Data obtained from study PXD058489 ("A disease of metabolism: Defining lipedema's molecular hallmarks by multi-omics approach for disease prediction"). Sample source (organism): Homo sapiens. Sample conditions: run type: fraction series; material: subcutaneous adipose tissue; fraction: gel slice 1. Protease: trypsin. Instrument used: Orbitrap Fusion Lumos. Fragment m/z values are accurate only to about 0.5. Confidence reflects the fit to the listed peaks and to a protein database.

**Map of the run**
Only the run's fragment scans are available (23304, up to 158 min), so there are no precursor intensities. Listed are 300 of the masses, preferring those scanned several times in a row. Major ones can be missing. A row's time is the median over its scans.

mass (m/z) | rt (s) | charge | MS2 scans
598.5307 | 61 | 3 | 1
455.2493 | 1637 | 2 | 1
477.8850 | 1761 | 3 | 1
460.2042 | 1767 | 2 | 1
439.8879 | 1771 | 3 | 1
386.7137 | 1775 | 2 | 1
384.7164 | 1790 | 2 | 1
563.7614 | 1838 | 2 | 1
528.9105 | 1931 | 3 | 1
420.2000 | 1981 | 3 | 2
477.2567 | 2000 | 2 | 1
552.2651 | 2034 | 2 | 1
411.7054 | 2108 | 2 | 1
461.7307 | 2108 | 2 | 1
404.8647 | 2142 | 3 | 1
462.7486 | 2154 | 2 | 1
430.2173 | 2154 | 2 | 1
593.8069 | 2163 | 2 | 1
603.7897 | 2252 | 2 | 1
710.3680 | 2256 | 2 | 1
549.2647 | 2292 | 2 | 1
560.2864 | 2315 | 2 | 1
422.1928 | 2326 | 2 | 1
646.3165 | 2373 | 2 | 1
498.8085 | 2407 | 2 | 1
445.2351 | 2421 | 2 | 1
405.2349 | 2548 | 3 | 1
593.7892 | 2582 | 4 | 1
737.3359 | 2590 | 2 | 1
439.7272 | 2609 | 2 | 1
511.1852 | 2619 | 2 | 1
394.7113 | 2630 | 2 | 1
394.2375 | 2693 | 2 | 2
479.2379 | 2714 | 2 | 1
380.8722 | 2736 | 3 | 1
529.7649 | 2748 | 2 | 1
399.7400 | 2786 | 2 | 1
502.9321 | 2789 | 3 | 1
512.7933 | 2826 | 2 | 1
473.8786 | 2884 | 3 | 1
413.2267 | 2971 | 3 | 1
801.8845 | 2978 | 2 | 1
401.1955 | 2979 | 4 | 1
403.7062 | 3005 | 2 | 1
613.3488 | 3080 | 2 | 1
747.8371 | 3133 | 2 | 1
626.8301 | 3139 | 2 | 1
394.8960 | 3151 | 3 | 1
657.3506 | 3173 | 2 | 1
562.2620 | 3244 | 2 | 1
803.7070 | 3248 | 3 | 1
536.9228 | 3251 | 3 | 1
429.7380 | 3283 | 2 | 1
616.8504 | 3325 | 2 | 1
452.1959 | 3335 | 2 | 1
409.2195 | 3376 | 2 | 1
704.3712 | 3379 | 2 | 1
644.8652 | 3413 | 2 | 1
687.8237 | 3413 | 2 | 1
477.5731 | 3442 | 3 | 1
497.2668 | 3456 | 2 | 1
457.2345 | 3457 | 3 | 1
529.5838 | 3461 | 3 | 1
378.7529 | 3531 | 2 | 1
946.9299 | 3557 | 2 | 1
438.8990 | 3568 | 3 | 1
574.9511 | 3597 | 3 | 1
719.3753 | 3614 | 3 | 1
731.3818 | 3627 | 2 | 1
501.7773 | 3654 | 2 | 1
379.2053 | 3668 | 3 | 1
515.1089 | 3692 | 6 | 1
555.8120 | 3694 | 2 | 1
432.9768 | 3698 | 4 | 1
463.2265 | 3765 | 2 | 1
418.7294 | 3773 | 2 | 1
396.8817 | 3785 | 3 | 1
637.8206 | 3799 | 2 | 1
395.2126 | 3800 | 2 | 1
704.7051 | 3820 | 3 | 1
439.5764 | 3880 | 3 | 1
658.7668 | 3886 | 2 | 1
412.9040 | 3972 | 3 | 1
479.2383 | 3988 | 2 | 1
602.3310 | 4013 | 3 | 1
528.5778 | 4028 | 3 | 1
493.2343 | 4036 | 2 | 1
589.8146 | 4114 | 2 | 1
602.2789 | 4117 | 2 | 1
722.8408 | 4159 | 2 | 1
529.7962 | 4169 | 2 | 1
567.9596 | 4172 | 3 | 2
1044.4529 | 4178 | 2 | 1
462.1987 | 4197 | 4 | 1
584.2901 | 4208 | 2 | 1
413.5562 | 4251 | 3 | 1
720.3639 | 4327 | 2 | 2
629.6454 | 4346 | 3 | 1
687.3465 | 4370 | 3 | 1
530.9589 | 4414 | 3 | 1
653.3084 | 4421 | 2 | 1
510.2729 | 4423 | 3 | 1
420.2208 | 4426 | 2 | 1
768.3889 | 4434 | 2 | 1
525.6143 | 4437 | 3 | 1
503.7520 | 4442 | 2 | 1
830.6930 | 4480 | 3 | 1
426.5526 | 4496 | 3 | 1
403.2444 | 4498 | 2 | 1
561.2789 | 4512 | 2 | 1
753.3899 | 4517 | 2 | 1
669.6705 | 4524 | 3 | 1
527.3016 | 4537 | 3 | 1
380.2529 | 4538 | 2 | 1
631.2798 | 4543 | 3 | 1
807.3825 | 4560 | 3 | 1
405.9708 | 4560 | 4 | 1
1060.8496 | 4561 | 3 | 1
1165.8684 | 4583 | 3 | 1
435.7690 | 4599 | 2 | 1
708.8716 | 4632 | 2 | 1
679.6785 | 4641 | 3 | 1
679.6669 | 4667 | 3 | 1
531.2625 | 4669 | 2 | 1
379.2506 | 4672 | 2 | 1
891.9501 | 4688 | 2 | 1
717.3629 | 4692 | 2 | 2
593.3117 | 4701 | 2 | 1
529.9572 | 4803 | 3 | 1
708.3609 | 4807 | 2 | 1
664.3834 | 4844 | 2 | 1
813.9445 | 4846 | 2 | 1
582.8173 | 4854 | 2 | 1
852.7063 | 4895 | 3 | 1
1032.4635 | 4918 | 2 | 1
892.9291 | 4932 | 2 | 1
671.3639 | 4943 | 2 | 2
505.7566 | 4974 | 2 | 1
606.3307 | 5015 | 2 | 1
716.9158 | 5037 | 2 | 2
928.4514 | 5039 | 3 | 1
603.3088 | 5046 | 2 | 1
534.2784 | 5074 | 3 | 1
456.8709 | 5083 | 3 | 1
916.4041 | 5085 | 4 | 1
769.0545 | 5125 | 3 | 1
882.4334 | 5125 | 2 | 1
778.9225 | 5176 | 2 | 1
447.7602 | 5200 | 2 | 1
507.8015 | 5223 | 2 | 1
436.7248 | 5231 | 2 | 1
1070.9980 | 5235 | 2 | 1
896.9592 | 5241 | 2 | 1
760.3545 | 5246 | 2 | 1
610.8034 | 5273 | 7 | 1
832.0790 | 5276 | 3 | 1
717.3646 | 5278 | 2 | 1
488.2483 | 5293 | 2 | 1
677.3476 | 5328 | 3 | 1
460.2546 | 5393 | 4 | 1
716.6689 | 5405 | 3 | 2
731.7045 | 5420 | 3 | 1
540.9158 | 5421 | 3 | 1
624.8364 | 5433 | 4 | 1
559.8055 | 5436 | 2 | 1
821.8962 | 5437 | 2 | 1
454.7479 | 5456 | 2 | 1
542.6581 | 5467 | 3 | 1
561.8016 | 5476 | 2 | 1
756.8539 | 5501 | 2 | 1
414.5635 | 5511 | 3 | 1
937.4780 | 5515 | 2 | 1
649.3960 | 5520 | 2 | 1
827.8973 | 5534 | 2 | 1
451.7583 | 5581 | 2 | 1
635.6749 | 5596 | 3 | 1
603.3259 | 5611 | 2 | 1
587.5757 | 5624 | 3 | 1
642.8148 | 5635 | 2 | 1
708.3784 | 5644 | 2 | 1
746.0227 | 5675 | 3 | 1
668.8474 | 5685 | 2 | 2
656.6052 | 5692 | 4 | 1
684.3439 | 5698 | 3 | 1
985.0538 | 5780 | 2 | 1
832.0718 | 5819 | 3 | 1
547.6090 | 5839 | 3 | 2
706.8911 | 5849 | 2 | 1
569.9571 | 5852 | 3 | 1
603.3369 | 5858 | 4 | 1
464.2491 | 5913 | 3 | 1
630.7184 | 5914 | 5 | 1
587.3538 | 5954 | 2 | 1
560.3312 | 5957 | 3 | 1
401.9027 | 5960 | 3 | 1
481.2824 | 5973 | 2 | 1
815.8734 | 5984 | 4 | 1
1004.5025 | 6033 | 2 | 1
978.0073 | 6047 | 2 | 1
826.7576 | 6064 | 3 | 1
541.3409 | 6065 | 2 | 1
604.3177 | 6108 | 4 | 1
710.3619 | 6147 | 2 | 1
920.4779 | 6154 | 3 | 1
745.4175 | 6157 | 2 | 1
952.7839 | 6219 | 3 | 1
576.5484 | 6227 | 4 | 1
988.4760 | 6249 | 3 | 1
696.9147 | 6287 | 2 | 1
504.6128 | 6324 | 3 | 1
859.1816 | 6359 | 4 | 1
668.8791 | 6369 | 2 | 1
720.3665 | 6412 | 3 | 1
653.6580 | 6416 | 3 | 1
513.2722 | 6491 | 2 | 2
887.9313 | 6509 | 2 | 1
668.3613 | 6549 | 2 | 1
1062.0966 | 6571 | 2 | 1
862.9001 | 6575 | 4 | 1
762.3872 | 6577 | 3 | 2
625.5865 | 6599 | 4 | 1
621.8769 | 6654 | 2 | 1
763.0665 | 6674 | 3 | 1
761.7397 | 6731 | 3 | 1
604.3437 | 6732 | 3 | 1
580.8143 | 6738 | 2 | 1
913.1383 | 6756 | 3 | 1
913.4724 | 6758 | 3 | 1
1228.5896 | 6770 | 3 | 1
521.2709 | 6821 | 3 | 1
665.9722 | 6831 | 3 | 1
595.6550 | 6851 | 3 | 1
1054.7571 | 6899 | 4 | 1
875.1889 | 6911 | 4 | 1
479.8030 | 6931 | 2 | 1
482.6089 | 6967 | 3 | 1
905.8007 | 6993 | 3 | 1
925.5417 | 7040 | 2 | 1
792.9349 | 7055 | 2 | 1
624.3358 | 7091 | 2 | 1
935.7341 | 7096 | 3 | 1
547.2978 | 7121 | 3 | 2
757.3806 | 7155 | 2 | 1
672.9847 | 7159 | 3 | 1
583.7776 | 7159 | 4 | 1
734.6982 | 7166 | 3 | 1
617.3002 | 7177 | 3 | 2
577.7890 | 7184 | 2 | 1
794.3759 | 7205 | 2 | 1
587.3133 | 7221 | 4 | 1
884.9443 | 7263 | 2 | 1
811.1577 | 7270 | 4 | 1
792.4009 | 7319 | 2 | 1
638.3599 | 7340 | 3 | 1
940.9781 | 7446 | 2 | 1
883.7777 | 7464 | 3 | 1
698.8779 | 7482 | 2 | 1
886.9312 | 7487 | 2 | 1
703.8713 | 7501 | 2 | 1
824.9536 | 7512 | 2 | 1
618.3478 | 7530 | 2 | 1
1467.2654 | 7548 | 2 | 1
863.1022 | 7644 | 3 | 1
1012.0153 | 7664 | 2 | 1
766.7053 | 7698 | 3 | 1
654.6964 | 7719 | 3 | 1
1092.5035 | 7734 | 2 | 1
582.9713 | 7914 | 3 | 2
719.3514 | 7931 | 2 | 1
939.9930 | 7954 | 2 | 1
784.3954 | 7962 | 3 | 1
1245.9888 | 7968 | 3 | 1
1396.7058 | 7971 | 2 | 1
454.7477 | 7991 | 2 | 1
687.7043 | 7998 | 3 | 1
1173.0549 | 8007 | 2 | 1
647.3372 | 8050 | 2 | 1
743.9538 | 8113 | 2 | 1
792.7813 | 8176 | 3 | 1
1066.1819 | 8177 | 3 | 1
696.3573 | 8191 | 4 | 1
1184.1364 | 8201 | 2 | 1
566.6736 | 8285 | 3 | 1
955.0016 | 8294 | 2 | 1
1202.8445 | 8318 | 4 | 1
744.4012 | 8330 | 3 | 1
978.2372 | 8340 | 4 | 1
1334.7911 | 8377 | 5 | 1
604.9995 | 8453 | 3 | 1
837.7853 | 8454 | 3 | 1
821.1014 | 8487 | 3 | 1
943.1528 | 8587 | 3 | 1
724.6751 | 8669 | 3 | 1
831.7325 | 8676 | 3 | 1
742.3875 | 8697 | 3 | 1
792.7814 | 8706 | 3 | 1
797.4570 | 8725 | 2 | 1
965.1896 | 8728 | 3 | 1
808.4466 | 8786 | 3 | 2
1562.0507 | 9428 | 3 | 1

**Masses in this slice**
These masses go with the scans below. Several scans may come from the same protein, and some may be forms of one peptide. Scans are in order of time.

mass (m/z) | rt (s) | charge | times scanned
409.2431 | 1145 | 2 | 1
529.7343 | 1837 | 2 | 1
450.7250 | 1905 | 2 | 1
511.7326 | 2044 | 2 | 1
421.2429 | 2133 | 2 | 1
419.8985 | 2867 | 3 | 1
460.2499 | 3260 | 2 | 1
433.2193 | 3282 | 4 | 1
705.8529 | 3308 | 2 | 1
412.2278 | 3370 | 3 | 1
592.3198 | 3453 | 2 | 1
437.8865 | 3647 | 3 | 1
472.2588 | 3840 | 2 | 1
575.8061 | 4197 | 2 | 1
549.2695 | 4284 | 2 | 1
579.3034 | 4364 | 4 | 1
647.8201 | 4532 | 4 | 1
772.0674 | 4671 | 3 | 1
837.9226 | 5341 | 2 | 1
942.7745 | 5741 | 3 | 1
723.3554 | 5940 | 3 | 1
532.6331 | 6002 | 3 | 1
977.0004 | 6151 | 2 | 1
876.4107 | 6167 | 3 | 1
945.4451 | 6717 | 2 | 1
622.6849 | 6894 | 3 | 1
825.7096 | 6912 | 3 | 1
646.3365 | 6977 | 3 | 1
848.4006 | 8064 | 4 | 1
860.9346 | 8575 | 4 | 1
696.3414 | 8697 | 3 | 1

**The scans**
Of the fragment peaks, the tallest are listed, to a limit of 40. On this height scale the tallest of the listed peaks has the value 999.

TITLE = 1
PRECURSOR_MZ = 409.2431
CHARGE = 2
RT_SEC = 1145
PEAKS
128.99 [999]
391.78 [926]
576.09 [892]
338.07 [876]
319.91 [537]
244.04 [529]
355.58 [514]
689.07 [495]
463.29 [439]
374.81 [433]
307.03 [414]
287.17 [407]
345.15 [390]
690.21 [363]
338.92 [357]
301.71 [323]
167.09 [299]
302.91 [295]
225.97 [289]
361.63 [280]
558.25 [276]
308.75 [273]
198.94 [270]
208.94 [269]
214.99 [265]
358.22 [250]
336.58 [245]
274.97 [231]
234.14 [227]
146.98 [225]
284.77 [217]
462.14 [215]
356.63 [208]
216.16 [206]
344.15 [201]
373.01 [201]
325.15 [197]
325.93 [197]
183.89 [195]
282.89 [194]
Fragment assignments:
mz,ion
128.99,y1-H2O+
146.98,y1+
345.15,y6++
374.81,y3+
576.09,y5+
689.07,y6+
Candidates:
#1 KLSNDLK (35%)
#2 QLISQTK (25%)

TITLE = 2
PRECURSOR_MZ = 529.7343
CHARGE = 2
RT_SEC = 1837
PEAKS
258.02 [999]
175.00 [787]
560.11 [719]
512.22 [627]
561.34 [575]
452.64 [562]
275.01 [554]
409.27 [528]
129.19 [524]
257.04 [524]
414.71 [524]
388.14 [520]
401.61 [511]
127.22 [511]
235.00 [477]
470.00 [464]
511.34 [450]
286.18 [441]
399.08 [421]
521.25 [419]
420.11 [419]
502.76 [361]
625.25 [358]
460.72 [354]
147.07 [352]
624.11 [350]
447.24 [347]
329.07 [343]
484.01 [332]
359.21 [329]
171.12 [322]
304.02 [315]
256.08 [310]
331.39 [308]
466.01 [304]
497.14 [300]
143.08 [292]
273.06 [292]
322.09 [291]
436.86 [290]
Fragment assignments:
mz,ion
175.00,y1+
235.00,b2+
304.02,b3-H2O+ or y2-H2O+
322.09,b3+ or y2+
409.27,y3+
624.11,y5+
Candidates:
#1 M(ox)SSLSQSM(ox)R (90%)
From: Uveal autoantigen with coiled-coil domains and ankyrin repeats (UACA, Q9BZF9)

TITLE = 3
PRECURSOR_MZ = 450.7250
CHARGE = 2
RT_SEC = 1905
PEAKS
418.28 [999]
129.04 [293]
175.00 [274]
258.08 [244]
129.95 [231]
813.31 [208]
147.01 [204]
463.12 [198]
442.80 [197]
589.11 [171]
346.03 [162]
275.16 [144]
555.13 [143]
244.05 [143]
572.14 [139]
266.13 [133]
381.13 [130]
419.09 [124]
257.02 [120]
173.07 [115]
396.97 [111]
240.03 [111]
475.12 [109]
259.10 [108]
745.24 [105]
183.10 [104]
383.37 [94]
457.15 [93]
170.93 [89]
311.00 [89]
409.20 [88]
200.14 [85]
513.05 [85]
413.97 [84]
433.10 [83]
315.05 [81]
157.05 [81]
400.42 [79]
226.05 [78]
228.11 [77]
Fragment assignments:
mz,ion
129.04,y1-H2O+
147.01,y1+
173.07,a2+
257.02,y3-H2O+
258.08,y3-NH3+
275.16,y3+
311.00,b3-H2O+
346.03,y4+
457.15,y5-H2O+
475.12,y5+
555.13,b5+
572.14,y6+
Candidates:
#1 EAQPEAGAK (99%)
From: Leukocyte receptor cluster member 9 (LENG9, Q96B70)

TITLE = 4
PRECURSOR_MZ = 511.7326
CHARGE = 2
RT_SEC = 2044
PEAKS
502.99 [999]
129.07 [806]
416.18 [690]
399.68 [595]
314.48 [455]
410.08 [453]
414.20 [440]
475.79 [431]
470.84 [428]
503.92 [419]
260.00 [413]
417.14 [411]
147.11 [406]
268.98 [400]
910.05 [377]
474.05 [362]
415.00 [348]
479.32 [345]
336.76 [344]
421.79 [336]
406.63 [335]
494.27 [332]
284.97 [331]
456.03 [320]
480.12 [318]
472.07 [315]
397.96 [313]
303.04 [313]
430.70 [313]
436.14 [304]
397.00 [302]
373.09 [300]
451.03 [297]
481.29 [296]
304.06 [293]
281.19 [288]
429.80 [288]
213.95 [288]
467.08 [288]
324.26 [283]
Fragment assignments:
mz,ion
303.04,y2+
416.18,y3+
502.99,precursor-H2O++
Candidates:
#1 QEM(ox)DSLQR (90%)
From: Golgin subfamily A member 3 (GOLGA3, Q08378)

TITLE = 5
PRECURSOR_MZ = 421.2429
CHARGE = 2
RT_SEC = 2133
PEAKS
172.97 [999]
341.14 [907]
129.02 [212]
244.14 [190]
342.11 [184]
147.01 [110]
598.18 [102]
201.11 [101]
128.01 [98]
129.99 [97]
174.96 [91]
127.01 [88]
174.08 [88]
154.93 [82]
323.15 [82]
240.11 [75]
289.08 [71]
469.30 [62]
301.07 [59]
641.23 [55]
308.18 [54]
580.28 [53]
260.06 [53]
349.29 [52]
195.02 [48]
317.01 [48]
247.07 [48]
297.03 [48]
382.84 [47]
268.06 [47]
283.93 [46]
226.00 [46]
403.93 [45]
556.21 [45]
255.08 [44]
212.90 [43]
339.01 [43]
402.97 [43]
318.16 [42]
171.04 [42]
Fragment assignments:
mz,ion
129.02,y1-H2O+
147.01,y1+
244.14,y2+ or b2+
323.15,b3-H2O+
341.14,b3+
469.30,b4+
598.18,y5+ or b5+
Candidates:
#1 KDPKEPK (55%)
#2 TVTQAPPK (5%)
From: Chromodomain-helicase-DNA-binding protein 7 (CHD7, Q9P2D1), if the peptide is right

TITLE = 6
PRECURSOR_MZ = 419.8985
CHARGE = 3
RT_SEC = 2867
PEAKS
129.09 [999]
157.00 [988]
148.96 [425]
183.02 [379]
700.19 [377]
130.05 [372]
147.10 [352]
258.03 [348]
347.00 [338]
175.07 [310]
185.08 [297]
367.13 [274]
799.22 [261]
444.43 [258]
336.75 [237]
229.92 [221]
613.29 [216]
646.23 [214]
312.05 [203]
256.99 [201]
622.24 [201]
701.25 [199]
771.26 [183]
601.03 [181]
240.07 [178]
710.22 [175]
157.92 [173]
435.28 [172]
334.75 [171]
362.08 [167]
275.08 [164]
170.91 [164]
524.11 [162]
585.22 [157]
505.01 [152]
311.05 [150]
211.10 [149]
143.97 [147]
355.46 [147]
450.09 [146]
Fragment assignments:
mz,ion
129.09,y1-H2O+
147.10,y1+
211.10,y5+++
240.07,b2-H2O+
258.03,b2+
450.09,b7++
Candidates:
#1 EQEQLDRIVK (90%)
From: Bromodomain-containing protein 7 (BRD7, Q9NPI1)

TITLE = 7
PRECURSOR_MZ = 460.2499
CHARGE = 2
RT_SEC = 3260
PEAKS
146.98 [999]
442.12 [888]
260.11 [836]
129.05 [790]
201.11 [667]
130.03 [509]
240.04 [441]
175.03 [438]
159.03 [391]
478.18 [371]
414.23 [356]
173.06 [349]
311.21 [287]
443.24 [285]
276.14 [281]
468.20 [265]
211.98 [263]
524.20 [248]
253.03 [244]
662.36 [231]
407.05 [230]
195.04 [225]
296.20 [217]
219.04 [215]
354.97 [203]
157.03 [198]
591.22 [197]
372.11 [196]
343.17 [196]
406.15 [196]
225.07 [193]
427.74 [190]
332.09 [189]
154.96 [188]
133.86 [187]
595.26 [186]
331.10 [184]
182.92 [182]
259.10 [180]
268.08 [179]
Fragment assignments:
mz,ion
129.05,y1-H2O+
146.98,y1+
240.04,b2-H2O+ or y4++
260.11,y2+
296.20,y5++
407.05,y3+
442.12,b4+
443.24,b4+ isotope
478.18,y4+
591.22,y5+
662.36,y6+
Candidates:
#1 EQAIAM(ox)LK (99%)
From: Tensin-3 (TNS3, Q68CZ2)

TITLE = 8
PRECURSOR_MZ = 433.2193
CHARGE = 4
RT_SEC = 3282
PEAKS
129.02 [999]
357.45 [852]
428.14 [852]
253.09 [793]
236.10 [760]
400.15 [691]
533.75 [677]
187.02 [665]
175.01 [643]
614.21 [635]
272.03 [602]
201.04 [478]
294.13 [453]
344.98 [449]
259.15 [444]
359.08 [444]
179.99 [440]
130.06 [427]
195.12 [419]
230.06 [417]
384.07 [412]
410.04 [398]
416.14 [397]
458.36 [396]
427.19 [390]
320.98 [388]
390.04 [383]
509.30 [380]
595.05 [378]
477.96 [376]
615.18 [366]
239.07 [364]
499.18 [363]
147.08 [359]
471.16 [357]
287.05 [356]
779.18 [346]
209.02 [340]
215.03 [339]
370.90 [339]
Fragment assignments:
mz,ion
129.02,y1-H2O+
147.08,y1+
294.13,y2+
357.45,b7++
428.14,b4+
499.18,b5+
509.30,y8++
533.75,b10++
614.21,b6+
779.18,y6+
Candidates:
#1 LRGTADVTHDLQEM(ox)K (99%)
From: Solute carrier family 2, facilitated glucose transporter member 1 (SLC2A1, P11166)

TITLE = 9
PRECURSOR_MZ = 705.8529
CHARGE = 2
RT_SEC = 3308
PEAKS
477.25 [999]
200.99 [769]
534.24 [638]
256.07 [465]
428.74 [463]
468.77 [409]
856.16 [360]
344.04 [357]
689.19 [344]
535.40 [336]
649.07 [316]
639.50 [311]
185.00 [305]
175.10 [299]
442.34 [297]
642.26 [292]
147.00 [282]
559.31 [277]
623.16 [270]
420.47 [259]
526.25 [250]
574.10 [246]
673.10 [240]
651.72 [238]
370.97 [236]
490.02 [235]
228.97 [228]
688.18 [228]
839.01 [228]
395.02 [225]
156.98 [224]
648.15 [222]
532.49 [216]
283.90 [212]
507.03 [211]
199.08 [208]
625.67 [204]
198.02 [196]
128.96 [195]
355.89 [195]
Fragment assignments:
mz,ion
156.98,y1-H2O+
175.10,y1+
200.99,a2+
228.97,b2+
344.04,b3+
428.74,y7++
477.25,y8++
534.24,y9++
559.31,y4+
688.18,y5+
856.16,y7+
Candidates:
#1 DIDNPPAEVERR (99%)
From: Perilipin-1 (PLIN1, O60240)

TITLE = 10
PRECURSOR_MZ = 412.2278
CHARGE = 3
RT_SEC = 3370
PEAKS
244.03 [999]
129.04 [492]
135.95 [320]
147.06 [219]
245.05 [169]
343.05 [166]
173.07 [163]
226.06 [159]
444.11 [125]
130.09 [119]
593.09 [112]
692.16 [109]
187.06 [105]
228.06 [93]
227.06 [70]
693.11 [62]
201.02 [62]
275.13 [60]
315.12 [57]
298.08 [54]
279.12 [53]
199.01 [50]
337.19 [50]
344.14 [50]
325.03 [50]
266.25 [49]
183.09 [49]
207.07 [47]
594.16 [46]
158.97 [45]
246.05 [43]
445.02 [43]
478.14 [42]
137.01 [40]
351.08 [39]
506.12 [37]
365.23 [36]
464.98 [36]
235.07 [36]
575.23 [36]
Fragment assignments:
mz,ion
129.04,y1-H2O+
135.95,immonium Y
147.06,y1+
226.06,y2-H2O+
228.06,b2+
244.03,y2+
343.05,y3+
444.11,y4+
445.02,y4+ isotope
692.16,b6+
693.11,b6+ isotope
Candidates:
#1 VKGEYDVTVPK (90%)
From: Neuroblast differentiation-associated protein AHNAK (AHNAK, Q09666)

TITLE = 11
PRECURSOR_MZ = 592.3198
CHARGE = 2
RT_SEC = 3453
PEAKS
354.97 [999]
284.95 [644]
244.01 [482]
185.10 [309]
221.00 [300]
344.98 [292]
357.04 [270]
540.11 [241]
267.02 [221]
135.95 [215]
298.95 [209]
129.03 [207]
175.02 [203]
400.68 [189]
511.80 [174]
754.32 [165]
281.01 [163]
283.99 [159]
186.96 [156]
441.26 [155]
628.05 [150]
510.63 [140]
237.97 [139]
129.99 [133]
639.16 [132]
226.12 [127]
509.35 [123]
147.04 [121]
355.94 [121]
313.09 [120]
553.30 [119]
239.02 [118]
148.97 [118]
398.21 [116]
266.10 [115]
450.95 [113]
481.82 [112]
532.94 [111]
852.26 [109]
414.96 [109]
Fragment assignments:
mz,ion
129.03,y1-H2O+
147.04,y1+
186.96,b2+
226.12,y2-H2O+
244.01,y2+
283.99,b3-H2O+
357.04,y3+
553.30,y5+
754.32,y7+
Candidates:
#1 VSDQNSPVLPK (99%)
From: Ubiquitin carboxyl-terminal hydrolase 24 (USP24, Q9UPU5)

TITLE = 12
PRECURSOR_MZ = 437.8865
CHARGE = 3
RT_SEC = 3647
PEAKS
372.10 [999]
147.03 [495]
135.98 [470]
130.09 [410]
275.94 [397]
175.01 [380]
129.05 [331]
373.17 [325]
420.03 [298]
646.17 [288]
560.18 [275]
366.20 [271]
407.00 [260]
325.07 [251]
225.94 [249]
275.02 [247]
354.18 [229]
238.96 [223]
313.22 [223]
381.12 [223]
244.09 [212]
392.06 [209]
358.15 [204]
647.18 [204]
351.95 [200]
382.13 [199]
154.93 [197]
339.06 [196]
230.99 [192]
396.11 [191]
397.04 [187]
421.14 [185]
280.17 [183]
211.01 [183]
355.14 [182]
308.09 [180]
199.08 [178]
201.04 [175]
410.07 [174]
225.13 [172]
Fragment assignments:
mz,ion
129.05,y1-H2O+
147.03,y1+
201.04,y2-NH3+
275.02,y3+
275.94,b2+
354.18,y7++ or y4-H2O+
372.10,y4+
373.17,y4+ isotope
407.00,b3+
420.03,b7++
560.18,y6+
Candidates:
#1 M(ox)KMPTFSTPGAK (60%)
#2 MKM(ox)PTFSTPGAK (40%)
From: Neuroblast differentiation-associated protein AHNAK (AHNAK, Q09666)

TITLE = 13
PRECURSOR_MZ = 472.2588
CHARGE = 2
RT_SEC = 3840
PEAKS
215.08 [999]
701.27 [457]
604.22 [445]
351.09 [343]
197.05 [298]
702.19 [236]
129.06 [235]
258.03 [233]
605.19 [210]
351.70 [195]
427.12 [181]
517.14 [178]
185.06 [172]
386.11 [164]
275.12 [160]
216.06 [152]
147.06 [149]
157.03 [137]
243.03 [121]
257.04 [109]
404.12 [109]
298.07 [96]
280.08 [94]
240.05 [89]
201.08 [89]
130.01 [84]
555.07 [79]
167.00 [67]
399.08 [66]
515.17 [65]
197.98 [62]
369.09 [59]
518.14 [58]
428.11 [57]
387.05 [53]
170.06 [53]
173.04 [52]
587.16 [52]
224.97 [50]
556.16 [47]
Fragment assignments:
mz,ion
129.06,y1-H2O+
147.06,y1+
215.08,a2+
224.97,b2-H2O+
243.03,b2+
257.04,y2-H2O+
258.03,y2-NH3+
275.12,y2+
351.09,y6++
386.11,y3-H2O+
404.12,y3+
427.12,b4+
428.11,b4+ isotope
517.14,y4+
518.14,y4+ isotope
587.16,y5-NH3+
604.22,y5+
605.19,y5+ isotope
701.27,y6+
702.19,y6+ isotope
Candidates:
#1 ELPSLEQK (95%)
From: Collagen alpha-3(VI) chain (COL6A3, P12111)

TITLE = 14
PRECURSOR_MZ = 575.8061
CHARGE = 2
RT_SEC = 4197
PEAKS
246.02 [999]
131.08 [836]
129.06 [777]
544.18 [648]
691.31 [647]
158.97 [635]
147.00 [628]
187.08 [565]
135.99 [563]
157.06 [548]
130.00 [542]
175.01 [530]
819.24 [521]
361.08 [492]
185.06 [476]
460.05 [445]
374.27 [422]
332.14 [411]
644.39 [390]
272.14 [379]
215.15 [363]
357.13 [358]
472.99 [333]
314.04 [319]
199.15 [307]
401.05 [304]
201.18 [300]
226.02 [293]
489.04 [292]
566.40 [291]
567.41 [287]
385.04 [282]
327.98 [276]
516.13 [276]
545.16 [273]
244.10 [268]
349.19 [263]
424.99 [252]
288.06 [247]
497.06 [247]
Fragment assignments:
mz,ion
157.06,a2+ or y1-H2O+
175.01,y1+
185.06,b2+
314.04,b3-H2O+
332.14,b3+
374.27,y3+
460.05,b4+
472.99,y4+
544.18,y5+
545.16,y5+ isotope
691.31,y6+
819.24,y7+
Candidates:
#1 ALM(ox)QFAVAQR (99%)
From: E3 ubiquitin-protein ligase UBR1 (UBR1, Q8IWV7)

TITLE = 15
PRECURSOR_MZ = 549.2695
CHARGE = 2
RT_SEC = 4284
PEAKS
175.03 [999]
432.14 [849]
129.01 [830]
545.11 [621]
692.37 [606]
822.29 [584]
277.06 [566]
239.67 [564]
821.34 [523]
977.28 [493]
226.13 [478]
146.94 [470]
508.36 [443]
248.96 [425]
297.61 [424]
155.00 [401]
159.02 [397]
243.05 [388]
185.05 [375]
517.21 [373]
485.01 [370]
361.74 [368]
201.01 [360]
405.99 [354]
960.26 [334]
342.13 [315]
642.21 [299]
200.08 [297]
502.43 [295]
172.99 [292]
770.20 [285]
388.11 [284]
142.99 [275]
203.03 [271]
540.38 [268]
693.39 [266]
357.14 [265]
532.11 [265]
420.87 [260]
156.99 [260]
Fragment assignments:
mz,ion
156.99,y1-H2O+
175.03,y1+
248.96,a2+
277.06,b2+
357.14,y3-H2O+
388.11,b3-H2O+
405.99,b3+
432.14,y4+
540.38,precursor-H2O++
545.11,y5+
692.37,y6+
693.39,y6+ isotope
821.34,y7+
Candidates:
#1 M(ox)EEFIGTVR (99%)
From: Son of sevenless homolog 1 (SOS1, Q07889)

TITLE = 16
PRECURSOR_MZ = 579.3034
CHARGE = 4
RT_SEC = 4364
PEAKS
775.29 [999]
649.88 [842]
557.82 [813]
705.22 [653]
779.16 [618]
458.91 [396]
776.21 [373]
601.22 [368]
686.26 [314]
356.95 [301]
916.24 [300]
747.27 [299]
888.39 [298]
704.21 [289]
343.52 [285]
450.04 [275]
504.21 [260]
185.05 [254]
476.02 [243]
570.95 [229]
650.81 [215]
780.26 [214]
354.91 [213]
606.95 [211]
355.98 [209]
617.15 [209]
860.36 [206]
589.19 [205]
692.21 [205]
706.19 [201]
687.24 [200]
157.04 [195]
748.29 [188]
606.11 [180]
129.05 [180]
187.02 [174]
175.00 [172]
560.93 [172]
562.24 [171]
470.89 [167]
Fragment assignments:
mz,ion
129.05,a1+
157.04,y1-H2O+
175.00,y1+
458.91,y8++
504.21,b4+
557.82,y10++
589.19,a5+
601.22,y11++ or b11++
617.15,b5+
649.88,y12++
686.26,b6-H2O+ or y19+++
692.21,y6+
704.21,b6+
747.27,a7+
775.29,b7+
776.21,b7+ isotope
779.16,y7+
780.26,y7+ isotope
860.36,a8+
888.39,b8+
916.24,y8+
Candidates:
#1 RTFVLSALQPSPTHSSSNTQR (99%)
From: Inter-alpha-trypsin inhibitor heavy chain H1 (ITIH1, P19827)

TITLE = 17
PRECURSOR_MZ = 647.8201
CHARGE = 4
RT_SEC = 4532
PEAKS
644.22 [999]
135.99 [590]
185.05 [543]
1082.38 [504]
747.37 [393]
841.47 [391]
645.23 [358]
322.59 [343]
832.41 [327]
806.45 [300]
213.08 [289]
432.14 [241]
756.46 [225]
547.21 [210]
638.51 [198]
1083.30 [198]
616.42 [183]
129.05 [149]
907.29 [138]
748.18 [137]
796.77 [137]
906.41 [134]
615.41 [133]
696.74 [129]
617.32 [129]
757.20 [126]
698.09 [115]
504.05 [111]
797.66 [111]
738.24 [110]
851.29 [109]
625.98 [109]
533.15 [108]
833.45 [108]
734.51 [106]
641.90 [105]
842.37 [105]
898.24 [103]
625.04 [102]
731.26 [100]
Fragment assignments: none made
Candidates: no reliable match

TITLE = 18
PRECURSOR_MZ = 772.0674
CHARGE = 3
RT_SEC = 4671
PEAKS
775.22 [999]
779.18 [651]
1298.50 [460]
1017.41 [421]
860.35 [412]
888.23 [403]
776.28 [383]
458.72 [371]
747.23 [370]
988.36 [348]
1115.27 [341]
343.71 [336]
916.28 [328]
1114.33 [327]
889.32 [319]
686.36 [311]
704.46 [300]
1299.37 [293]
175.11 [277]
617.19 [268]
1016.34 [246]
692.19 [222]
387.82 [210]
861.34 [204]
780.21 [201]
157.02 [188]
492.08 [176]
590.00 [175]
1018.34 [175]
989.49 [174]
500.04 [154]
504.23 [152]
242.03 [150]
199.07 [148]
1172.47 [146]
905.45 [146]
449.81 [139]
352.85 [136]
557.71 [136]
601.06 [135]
The same neutral mass as scan 16, at another charge, but 5 min later. Shared peaks include that scan's b6+, b7+, b8+, y1+, y6+, y7+, y8+ and y8++.
Fragment assignments:
mz,ion
157.02,y1-H2O+
175.11,y1+
352.85,b6++
458.72,y8++
504.23,b4+
557.71,y10++ or b10++
601.06,y11++ or b11++
617.19,b5+
686.36,y19+++ or b6-H2O+
692.19,y6+
704.46,b6+
775.22,b7+
776.28,b7+ isotope
779.18,y7+
780.21,y7+ isotope
888.23,b8+
916.28,y8+
1016.34,b9+
1017.41,y9+
1018.34,y9+ isotope
1114.33,y10+
1298.50,y12+
1299.37,y12+ isotope
Candidates:
#1 RTFVLSALQPSPTHSSSNTQR (99%)
From: Inter-alpha-trypsin inhibitor heavy chain H1 (ITIH1, P19827)

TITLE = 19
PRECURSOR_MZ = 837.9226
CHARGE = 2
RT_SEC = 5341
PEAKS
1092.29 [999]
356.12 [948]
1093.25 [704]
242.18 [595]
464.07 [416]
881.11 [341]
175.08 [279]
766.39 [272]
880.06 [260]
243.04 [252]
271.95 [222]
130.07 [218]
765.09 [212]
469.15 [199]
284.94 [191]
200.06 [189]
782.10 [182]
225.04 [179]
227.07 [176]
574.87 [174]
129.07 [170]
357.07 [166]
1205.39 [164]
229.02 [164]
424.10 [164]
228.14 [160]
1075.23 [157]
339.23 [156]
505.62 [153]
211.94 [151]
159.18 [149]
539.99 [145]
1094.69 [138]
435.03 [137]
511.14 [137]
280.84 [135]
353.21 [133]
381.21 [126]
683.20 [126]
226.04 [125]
Fragment assignments: none made
Candidates: none found

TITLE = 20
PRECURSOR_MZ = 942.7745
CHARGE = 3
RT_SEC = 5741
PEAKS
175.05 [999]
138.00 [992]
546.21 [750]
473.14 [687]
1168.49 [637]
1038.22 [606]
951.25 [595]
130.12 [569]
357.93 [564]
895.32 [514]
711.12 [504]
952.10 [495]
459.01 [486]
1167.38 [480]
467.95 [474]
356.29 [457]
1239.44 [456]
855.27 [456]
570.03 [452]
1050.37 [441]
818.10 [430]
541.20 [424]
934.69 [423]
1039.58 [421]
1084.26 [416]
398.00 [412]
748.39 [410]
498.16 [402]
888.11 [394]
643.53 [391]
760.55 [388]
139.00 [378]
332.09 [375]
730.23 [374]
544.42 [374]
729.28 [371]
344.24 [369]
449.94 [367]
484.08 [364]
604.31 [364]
Fragment assignments:
mz,ion
175.05,y1+
344.24,b3+
459.01,y4+
473.14,b4+
546.21,y5+
855.27,b8+
895.32,b16++
951.25,y9+
1038.22,y10+
1167.38,y11+
Candidates:
#1 ETIEDLPGKM(ox)DTELAESGSNFSVGQR (90%)
From: ATP-binding cassette sub-family C member 4 (ABCC4, O15439)

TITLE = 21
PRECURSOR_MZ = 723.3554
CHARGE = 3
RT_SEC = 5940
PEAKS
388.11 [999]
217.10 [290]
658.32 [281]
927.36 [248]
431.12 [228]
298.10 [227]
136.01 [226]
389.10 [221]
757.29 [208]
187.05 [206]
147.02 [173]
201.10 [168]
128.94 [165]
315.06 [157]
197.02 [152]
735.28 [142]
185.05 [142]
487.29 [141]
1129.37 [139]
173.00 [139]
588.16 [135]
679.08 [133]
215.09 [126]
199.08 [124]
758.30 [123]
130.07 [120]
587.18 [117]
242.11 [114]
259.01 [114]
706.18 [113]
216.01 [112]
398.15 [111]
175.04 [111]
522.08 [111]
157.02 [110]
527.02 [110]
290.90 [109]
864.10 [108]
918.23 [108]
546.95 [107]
Fragment assignments:
mz,ion
128.94,y1-H2O+
136.01,immonium Y
147.02,y1+
187.05,a2+
197.02,b2-H2O+
215.09,b2+
388.11,y4+
389.10,y4+ isotope
487.29,y5+
588.16,y6+
735.28,y7+
Candidates:
#1 ITYGETGGNSPVQEFTVPGSK (90%)
From: Fibronectin (FN1, P02751)

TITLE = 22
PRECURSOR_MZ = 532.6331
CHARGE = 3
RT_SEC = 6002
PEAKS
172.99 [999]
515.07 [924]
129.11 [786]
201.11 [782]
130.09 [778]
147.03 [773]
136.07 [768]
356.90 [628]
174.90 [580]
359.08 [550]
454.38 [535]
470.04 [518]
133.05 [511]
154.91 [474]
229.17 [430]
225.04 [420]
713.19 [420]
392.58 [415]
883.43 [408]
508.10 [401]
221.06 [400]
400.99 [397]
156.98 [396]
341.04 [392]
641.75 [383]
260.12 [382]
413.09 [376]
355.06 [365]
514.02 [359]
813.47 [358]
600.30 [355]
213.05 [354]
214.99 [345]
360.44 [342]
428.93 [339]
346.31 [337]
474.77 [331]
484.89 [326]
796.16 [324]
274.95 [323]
Fragment assignments:
mz,ion
147.03,y1+
172.99,a2+
201.11,b2+
260.12,y2+
341.04,y9+++ or y3-H2O+
359.08,y3+
392.58,b7++
600.30,y5+
713.19,b6+ or y6+
883.43,y8+ or b8+
Candidates:
#1 AEM(ox)LDHAVLLQVIK (99%)
From: Solute carrier family 38 member 10 (SLC38A10, Q9HBR0)

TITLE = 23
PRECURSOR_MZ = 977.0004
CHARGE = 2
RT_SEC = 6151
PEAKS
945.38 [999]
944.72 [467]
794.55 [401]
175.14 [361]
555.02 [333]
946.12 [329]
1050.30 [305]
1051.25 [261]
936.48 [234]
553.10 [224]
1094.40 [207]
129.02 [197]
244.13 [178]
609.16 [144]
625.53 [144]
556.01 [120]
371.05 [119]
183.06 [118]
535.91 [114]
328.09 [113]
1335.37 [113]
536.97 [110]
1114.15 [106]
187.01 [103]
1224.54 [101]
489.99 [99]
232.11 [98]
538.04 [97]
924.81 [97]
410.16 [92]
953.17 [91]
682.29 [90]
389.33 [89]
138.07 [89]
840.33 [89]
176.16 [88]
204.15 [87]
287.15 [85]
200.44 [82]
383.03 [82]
Fragment assignments:
mz,ion
175.14,y1+
187.01,b2+
232.11,y2+
328.09,y3-NH3+
371.05,b4-H2O+
535.91,b5+
555.02,y5+
556.01,y5+ isotope
936.48,b8+
1094.40,a10+
Candidates:
#1 VSDSFFRPSVM(ox)EPILGR (99%)
From: Perilipin-1 (PLIN1, O60240)

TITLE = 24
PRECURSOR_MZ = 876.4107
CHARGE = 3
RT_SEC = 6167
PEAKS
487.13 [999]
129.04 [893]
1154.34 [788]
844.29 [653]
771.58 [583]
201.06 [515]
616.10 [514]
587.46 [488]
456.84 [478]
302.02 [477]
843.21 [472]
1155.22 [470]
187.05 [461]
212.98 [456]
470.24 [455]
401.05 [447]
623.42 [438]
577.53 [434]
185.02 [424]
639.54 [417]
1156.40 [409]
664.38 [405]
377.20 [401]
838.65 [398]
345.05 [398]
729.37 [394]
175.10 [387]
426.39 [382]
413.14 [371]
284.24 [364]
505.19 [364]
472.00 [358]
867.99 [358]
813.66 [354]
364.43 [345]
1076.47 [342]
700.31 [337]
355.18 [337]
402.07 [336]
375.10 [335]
Fragment assignments:
mz,ion
129.04,y1-H2O+
187.05,b2+
401.05,b4+
456.84,b9++
487.13,y5+
616.10,y6+
623.42,b12++
729.37,y7+
843.21,y8+ or b16++
1154.34,y11+
1155.22,y11+ isotope
Candidates:
#1 ADVDVSGPK(carb)M(ox)DAEVPDVNIEGPDAK (35%)
From: Neuroblast differentiation-associated protein AHNAK (AHNAK, Q09666), if the peptide is right

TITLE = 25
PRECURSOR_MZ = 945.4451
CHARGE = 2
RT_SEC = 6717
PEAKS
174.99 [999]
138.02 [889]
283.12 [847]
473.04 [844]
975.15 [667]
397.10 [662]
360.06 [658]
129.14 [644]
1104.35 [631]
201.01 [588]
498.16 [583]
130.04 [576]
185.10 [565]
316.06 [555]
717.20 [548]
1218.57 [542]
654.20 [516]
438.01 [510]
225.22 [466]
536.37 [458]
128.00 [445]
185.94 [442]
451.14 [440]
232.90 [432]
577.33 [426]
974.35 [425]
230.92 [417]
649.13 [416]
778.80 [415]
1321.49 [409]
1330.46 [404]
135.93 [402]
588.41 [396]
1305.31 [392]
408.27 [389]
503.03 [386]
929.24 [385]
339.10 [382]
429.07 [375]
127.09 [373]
Fragment assignments:
mz,ion
174.99,y1+
1104.35,b11+
Candidates:
#1 QESAM(ox)SQGTAPSQLPWR (50%)
From: Isoform FOXJ2.S of Forkhead box protein J2 (FOXJ2, Q9P0K8-2), if the peptide is right

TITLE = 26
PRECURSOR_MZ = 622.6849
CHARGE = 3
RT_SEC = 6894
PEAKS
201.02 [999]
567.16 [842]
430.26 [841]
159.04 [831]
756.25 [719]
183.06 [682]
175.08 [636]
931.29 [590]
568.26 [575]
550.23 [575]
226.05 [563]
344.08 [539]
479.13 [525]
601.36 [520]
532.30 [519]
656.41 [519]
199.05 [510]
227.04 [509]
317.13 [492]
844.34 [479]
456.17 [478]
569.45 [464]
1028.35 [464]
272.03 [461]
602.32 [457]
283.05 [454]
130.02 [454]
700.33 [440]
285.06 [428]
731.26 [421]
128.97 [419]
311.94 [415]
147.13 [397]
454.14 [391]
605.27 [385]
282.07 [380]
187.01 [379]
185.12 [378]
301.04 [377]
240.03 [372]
Fragment assignments:
mz,ion
128.97,y1-H2O+
147.13,y1+
285.06,b2+
317.13,y3+
430.26,y4+
567.16,b5+
731.26,y7+
844.34,y8+
931.29,y9+
1028.35,y10+
Candidates:
#1 LK(carb)GPQITGPSLEGDLGLK (50%)
#2 (carb)-LKGPQITGPSLEGDLGLK (35%)
From: Neuroblast differentiation-associated protein AHNAK (AHNAK, Q09666)

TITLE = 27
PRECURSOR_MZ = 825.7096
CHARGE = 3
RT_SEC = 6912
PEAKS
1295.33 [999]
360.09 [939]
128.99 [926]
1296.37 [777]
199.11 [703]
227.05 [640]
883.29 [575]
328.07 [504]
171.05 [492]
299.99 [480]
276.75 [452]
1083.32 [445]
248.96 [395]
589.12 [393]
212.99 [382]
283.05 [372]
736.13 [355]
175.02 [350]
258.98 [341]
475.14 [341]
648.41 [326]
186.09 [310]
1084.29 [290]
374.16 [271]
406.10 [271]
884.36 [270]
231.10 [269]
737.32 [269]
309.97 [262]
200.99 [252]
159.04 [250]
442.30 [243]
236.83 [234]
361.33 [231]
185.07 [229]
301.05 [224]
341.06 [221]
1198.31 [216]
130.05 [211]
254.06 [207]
Fragment assignments:
mz,ion
171.05,a2+
175.02,y1+
199.11,b2+
299.99,a3+
309.97,b3-H2O+
328.07,b3+
360.09,y3+
442.30,y7++
475.14,y4+ or b4+
589.12,y5+
648.41,y11++
736.13,y6+
883.29,y7+
884.36,y7+ isotope
1083.32,y9+
1084.29,y9+ isotope
1198.31,y10+
Candidates:
#1 TPEFEEFN(deam)GKPDSLFFNDGQR (40%)
From: Anoctamin-6 (ANO6, Q4KMQ2), if the peptide is right

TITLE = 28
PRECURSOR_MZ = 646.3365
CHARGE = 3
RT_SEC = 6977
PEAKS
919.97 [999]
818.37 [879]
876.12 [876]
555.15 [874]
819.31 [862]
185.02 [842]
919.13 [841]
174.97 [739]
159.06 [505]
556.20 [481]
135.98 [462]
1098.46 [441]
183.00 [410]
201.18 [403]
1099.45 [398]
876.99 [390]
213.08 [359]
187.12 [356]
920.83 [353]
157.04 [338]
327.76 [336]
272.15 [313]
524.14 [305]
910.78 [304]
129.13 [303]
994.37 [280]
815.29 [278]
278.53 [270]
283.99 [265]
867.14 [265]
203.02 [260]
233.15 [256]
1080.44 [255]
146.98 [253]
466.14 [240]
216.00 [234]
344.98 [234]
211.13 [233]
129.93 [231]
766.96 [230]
Against scan 23, this peptide measures about 16.00 Da lighter. Shared peaks include that scan's b2+, y1+ and y5+.
Fragment assignments:
mz,ion
157.04,y1-H2O+
159.06,a2+
174.97,y1+
187.12,b2+
278.53,y5++
283.99,b3-H2O+
344.98,y3+
555.15,y5+
815.29,y7+
818.37,y14++
867.14,y15-H2O++ or y15-NH3++
876.12,y15++
919.13,y16++
1080.44,y10-H2O+
1098.46,y10+
Candidates:
#1 VSDSFFRPSVMEPILGR (99%)
From: Perilipin-1 (PLIN1, O60240)

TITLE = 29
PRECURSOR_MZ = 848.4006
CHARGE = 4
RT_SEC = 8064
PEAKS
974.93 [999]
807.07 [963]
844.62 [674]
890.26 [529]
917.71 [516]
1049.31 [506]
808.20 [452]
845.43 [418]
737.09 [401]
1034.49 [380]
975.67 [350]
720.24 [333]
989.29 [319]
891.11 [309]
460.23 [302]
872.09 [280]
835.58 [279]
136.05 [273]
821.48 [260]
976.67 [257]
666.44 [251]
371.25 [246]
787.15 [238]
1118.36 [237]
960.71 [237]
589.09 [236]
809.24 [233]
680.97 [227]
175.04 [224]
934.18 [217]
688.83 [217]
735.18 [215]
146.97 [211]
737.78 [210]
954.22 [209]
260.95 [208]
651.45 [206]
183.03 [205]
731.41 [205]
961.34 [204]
Fragment assignments:
mz,ion
136.05,immonium Y
175.04,y1+
460.23,y4+
589.09,y5+
720.24,y6+
787.15,b14++
807.07,y7+
808.20,y7+ isotope
835.58,b15-H2O++
844.62,b15++
917.71,b16++
954.22,y8+
961.34,b8+
974.93,b17++
Candidates:
#1 GRFPLYNLGFGHNVDFNFLEVM(ox)SMENNGR (90%)
From: Inter-alpha-trypsin inhibitor heavy chain H1 (ITIH1, P19827)

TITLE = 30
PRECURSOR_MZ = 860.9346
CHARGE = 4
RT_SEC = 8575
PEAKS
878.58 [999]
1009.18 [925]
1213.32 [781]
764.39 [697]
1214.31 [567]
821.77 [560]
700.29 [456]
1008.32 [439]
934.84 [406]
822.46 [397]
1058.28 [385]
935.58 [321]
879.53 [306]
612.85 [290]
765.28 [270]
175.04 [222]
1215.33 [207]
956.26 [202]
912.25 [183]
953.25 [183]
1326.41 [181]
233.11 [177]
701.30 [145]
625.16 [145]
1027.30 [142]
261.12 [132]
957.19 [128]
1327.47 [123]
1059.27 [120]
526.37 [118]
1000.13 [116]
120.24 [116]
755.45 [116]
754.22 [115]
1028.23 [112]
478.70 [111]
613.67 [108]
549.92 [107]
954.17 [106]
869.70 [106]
Fragment assignments:
mz,ion
175.04,y1+
233.11,a2+
261.12,b2+
478.70,b9++
612.85,y11++
625.16,b6+
700.29,y6+
701.30,y6+ isotope
754.22,b7+
764.39,y14++
821.77,y15++
878.58,y16++
912.25,y8+
934.84,y17++
956.26,b9+
957.19,b9+ isotope
1008.32,y18++
1009.18,b10-H2O+
1027.30,b10+
1028.23,b10+ isotope
1058.28,y19++
1213.32,b12+
1214.31,b12+ isotope
1326.41,b13+
1327.47,b13+ isotope
Candidates:
#1 YPPPAVESDAADIVFLIDSSEGVRPDGFAHIR (99%)
From: Collagen alpha-3(VI) chain (COL6A3, P12111)

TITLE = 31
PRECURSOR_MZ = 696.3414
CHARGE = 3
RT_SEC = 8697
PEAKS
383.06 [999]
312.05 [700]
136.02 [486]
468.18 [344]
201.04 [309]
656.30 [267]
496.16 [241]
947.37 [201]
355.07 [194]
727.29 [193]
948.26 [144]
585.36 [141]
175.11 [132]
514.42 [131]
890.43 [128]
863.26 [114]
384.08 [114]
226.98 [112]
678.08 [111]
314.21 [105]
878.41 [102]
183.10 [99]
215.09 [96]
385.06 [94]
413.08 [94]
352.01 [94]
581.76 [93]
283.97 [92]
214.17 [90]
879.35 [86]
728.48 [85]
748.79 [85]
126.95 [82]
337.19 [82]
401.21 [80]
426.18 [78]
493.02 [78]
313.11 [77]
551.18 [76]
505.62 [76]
Fragment assignments:
mz,ion
136.02,immonium Y
175.11,y1+
201.04,y3++
215.09,b2+
283.97,b3-H2O+
383.06,y3-H2O+
384.08,y3-H2O+ isotope
401.21,y3+
496.16,y4-H2O+
514.42,y4+ or b9++
585.36,y5+
656.30,y6+
678.08,b6+
727.29,y7+
728.48,y7+ isotope
890.43,y8+
947.37,y9+
948.26,y9+ isotope
Candidates:
#1 VDSDM(ox)NDAYLGYAAAIILR (99%)
From: Integrin alpha-M (ITGAM, P11215)

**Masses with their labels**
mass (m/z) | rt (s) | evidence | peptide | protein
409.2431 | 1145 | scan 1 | KLSNDLK (only a guess) | -
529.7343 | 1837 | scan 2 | M(ox)SSLSQSM(ox)R | UACA
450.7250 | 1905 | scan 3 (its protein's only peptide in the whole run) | EAQPEAGAK | LENG9 (rests on one peptide)
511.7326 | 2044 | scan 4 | QEM(ox)DSLQR | GOLGA3
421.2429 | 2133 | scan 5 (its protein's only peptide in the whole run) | KDPKEPK (uncertain) | CHD7, if the peptide is right (rests on one peptide)
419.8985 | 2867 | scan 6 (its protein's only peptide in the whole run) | EQEQLDRIVK | BRD7 (rests on one peptide)
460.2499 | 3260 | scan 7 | EQAIAM(ox)LK | TNS3
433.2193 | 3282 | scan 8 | LRGTADVTHDLQEM(ox)K | SLC2A1
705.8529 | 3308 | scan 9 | DIDNPPAEVERR | PLIN1
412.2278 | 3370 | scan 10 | VKGEYDVTVPK | AHNAK
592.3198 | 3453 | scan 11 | VSDQNSPVLPK | USP24
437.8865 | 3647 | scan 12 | M(ox)KMPTFSTPGAK (site uncertain) | AHNAK
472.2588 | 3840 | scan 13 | ELPSLEQK | COL6A3
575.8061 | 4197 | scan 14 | ALM(ox)QFAVAQR | UBR1
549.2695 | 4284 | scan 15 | M(ox)EEFIGTVR | SOS1
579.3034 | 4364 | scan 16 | RTFVLSALQPSPTHSSSNTQR | ITIH1
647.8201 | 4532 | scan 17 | unlabelled | -
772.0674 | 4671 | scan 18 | RTFVLSALQPSPTHSSSNTQR | ITIH1
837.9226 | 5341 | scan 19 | unlabelled | -
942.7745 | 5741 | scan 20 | ETIEDLPGKM(ox)DTELAESGSNFSVGQR | ABCC4
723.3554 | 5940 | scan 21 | ITYGETGGNSPVQEFTVPGSK | FN1
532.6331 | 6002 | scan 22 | AEM(ox)LDHAVLLQVIK | SLC38A10
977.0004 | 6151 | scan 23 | VSDSFFRPSVM(ox)EPILGR | PLIN1
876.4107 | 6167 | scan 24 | ADVDVSGPK(carb)M(ox)DAEVPDVNIEGPDAK (only a guess) | AHNAK, if the peptide is right
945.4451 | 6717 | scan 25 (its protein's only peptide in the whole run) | QESAM(ox)SQGTAPSQLPWR (only a guess) | FOXJ2, if the peptide is right (rests on one peptide)
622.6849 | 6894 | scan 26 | LK(carb)GPQITGPSLEGDLGLK (site uncertain) | AHNAK
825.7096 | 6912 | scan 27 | TPEFEEFN(deam)GKPDSLFFNDGQR (only a guess) | ANO6, if the peptide is right
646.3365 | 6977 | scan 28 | VSDSFFRPSVMEPILGR | PLIN1
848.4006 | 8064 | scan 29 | GRFPLYNLGFGHNVDFNFLEVM(ox)SMENNGR | ITIH1
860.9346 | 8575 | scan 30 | YPPPAVESDAADIVFLIDSSEGVRPDGFAHIR | COL6A3
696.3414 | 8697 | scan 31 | VDSDM(ox)NDAYLGYAAAIILR | ITGAM

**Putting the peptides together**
- Scans 9, 23 and 28: 2 peptides of Perilipin-1 (PLIN1, O60240). These scans cover residues 418-429 and 496-512 of its 522 residues.
- Scans 10, 12 and 26: 3 peptides of Neuroblast differentiation-associated protein AHNAK (AHNAK, Q09666). These scans cover residues 370-387, 631-642 and 711-721 of its 5890 residues. Scan 24 may belong here too.
- Scans 13 and 30: 2 peptides of Collagen alpha-3(VI) chain (COL6A3, P12111). These scans cover residues 1396-1403 and 1425-1456 of its 3177 residues.
- Scans 16, 18 and 29: 2 peptides of Inter-alpha-trypsin inhibitor heavy chain H1 (ITIH1, P19827). These scans cover residues 426-454 and 641-661 of its 911 residues.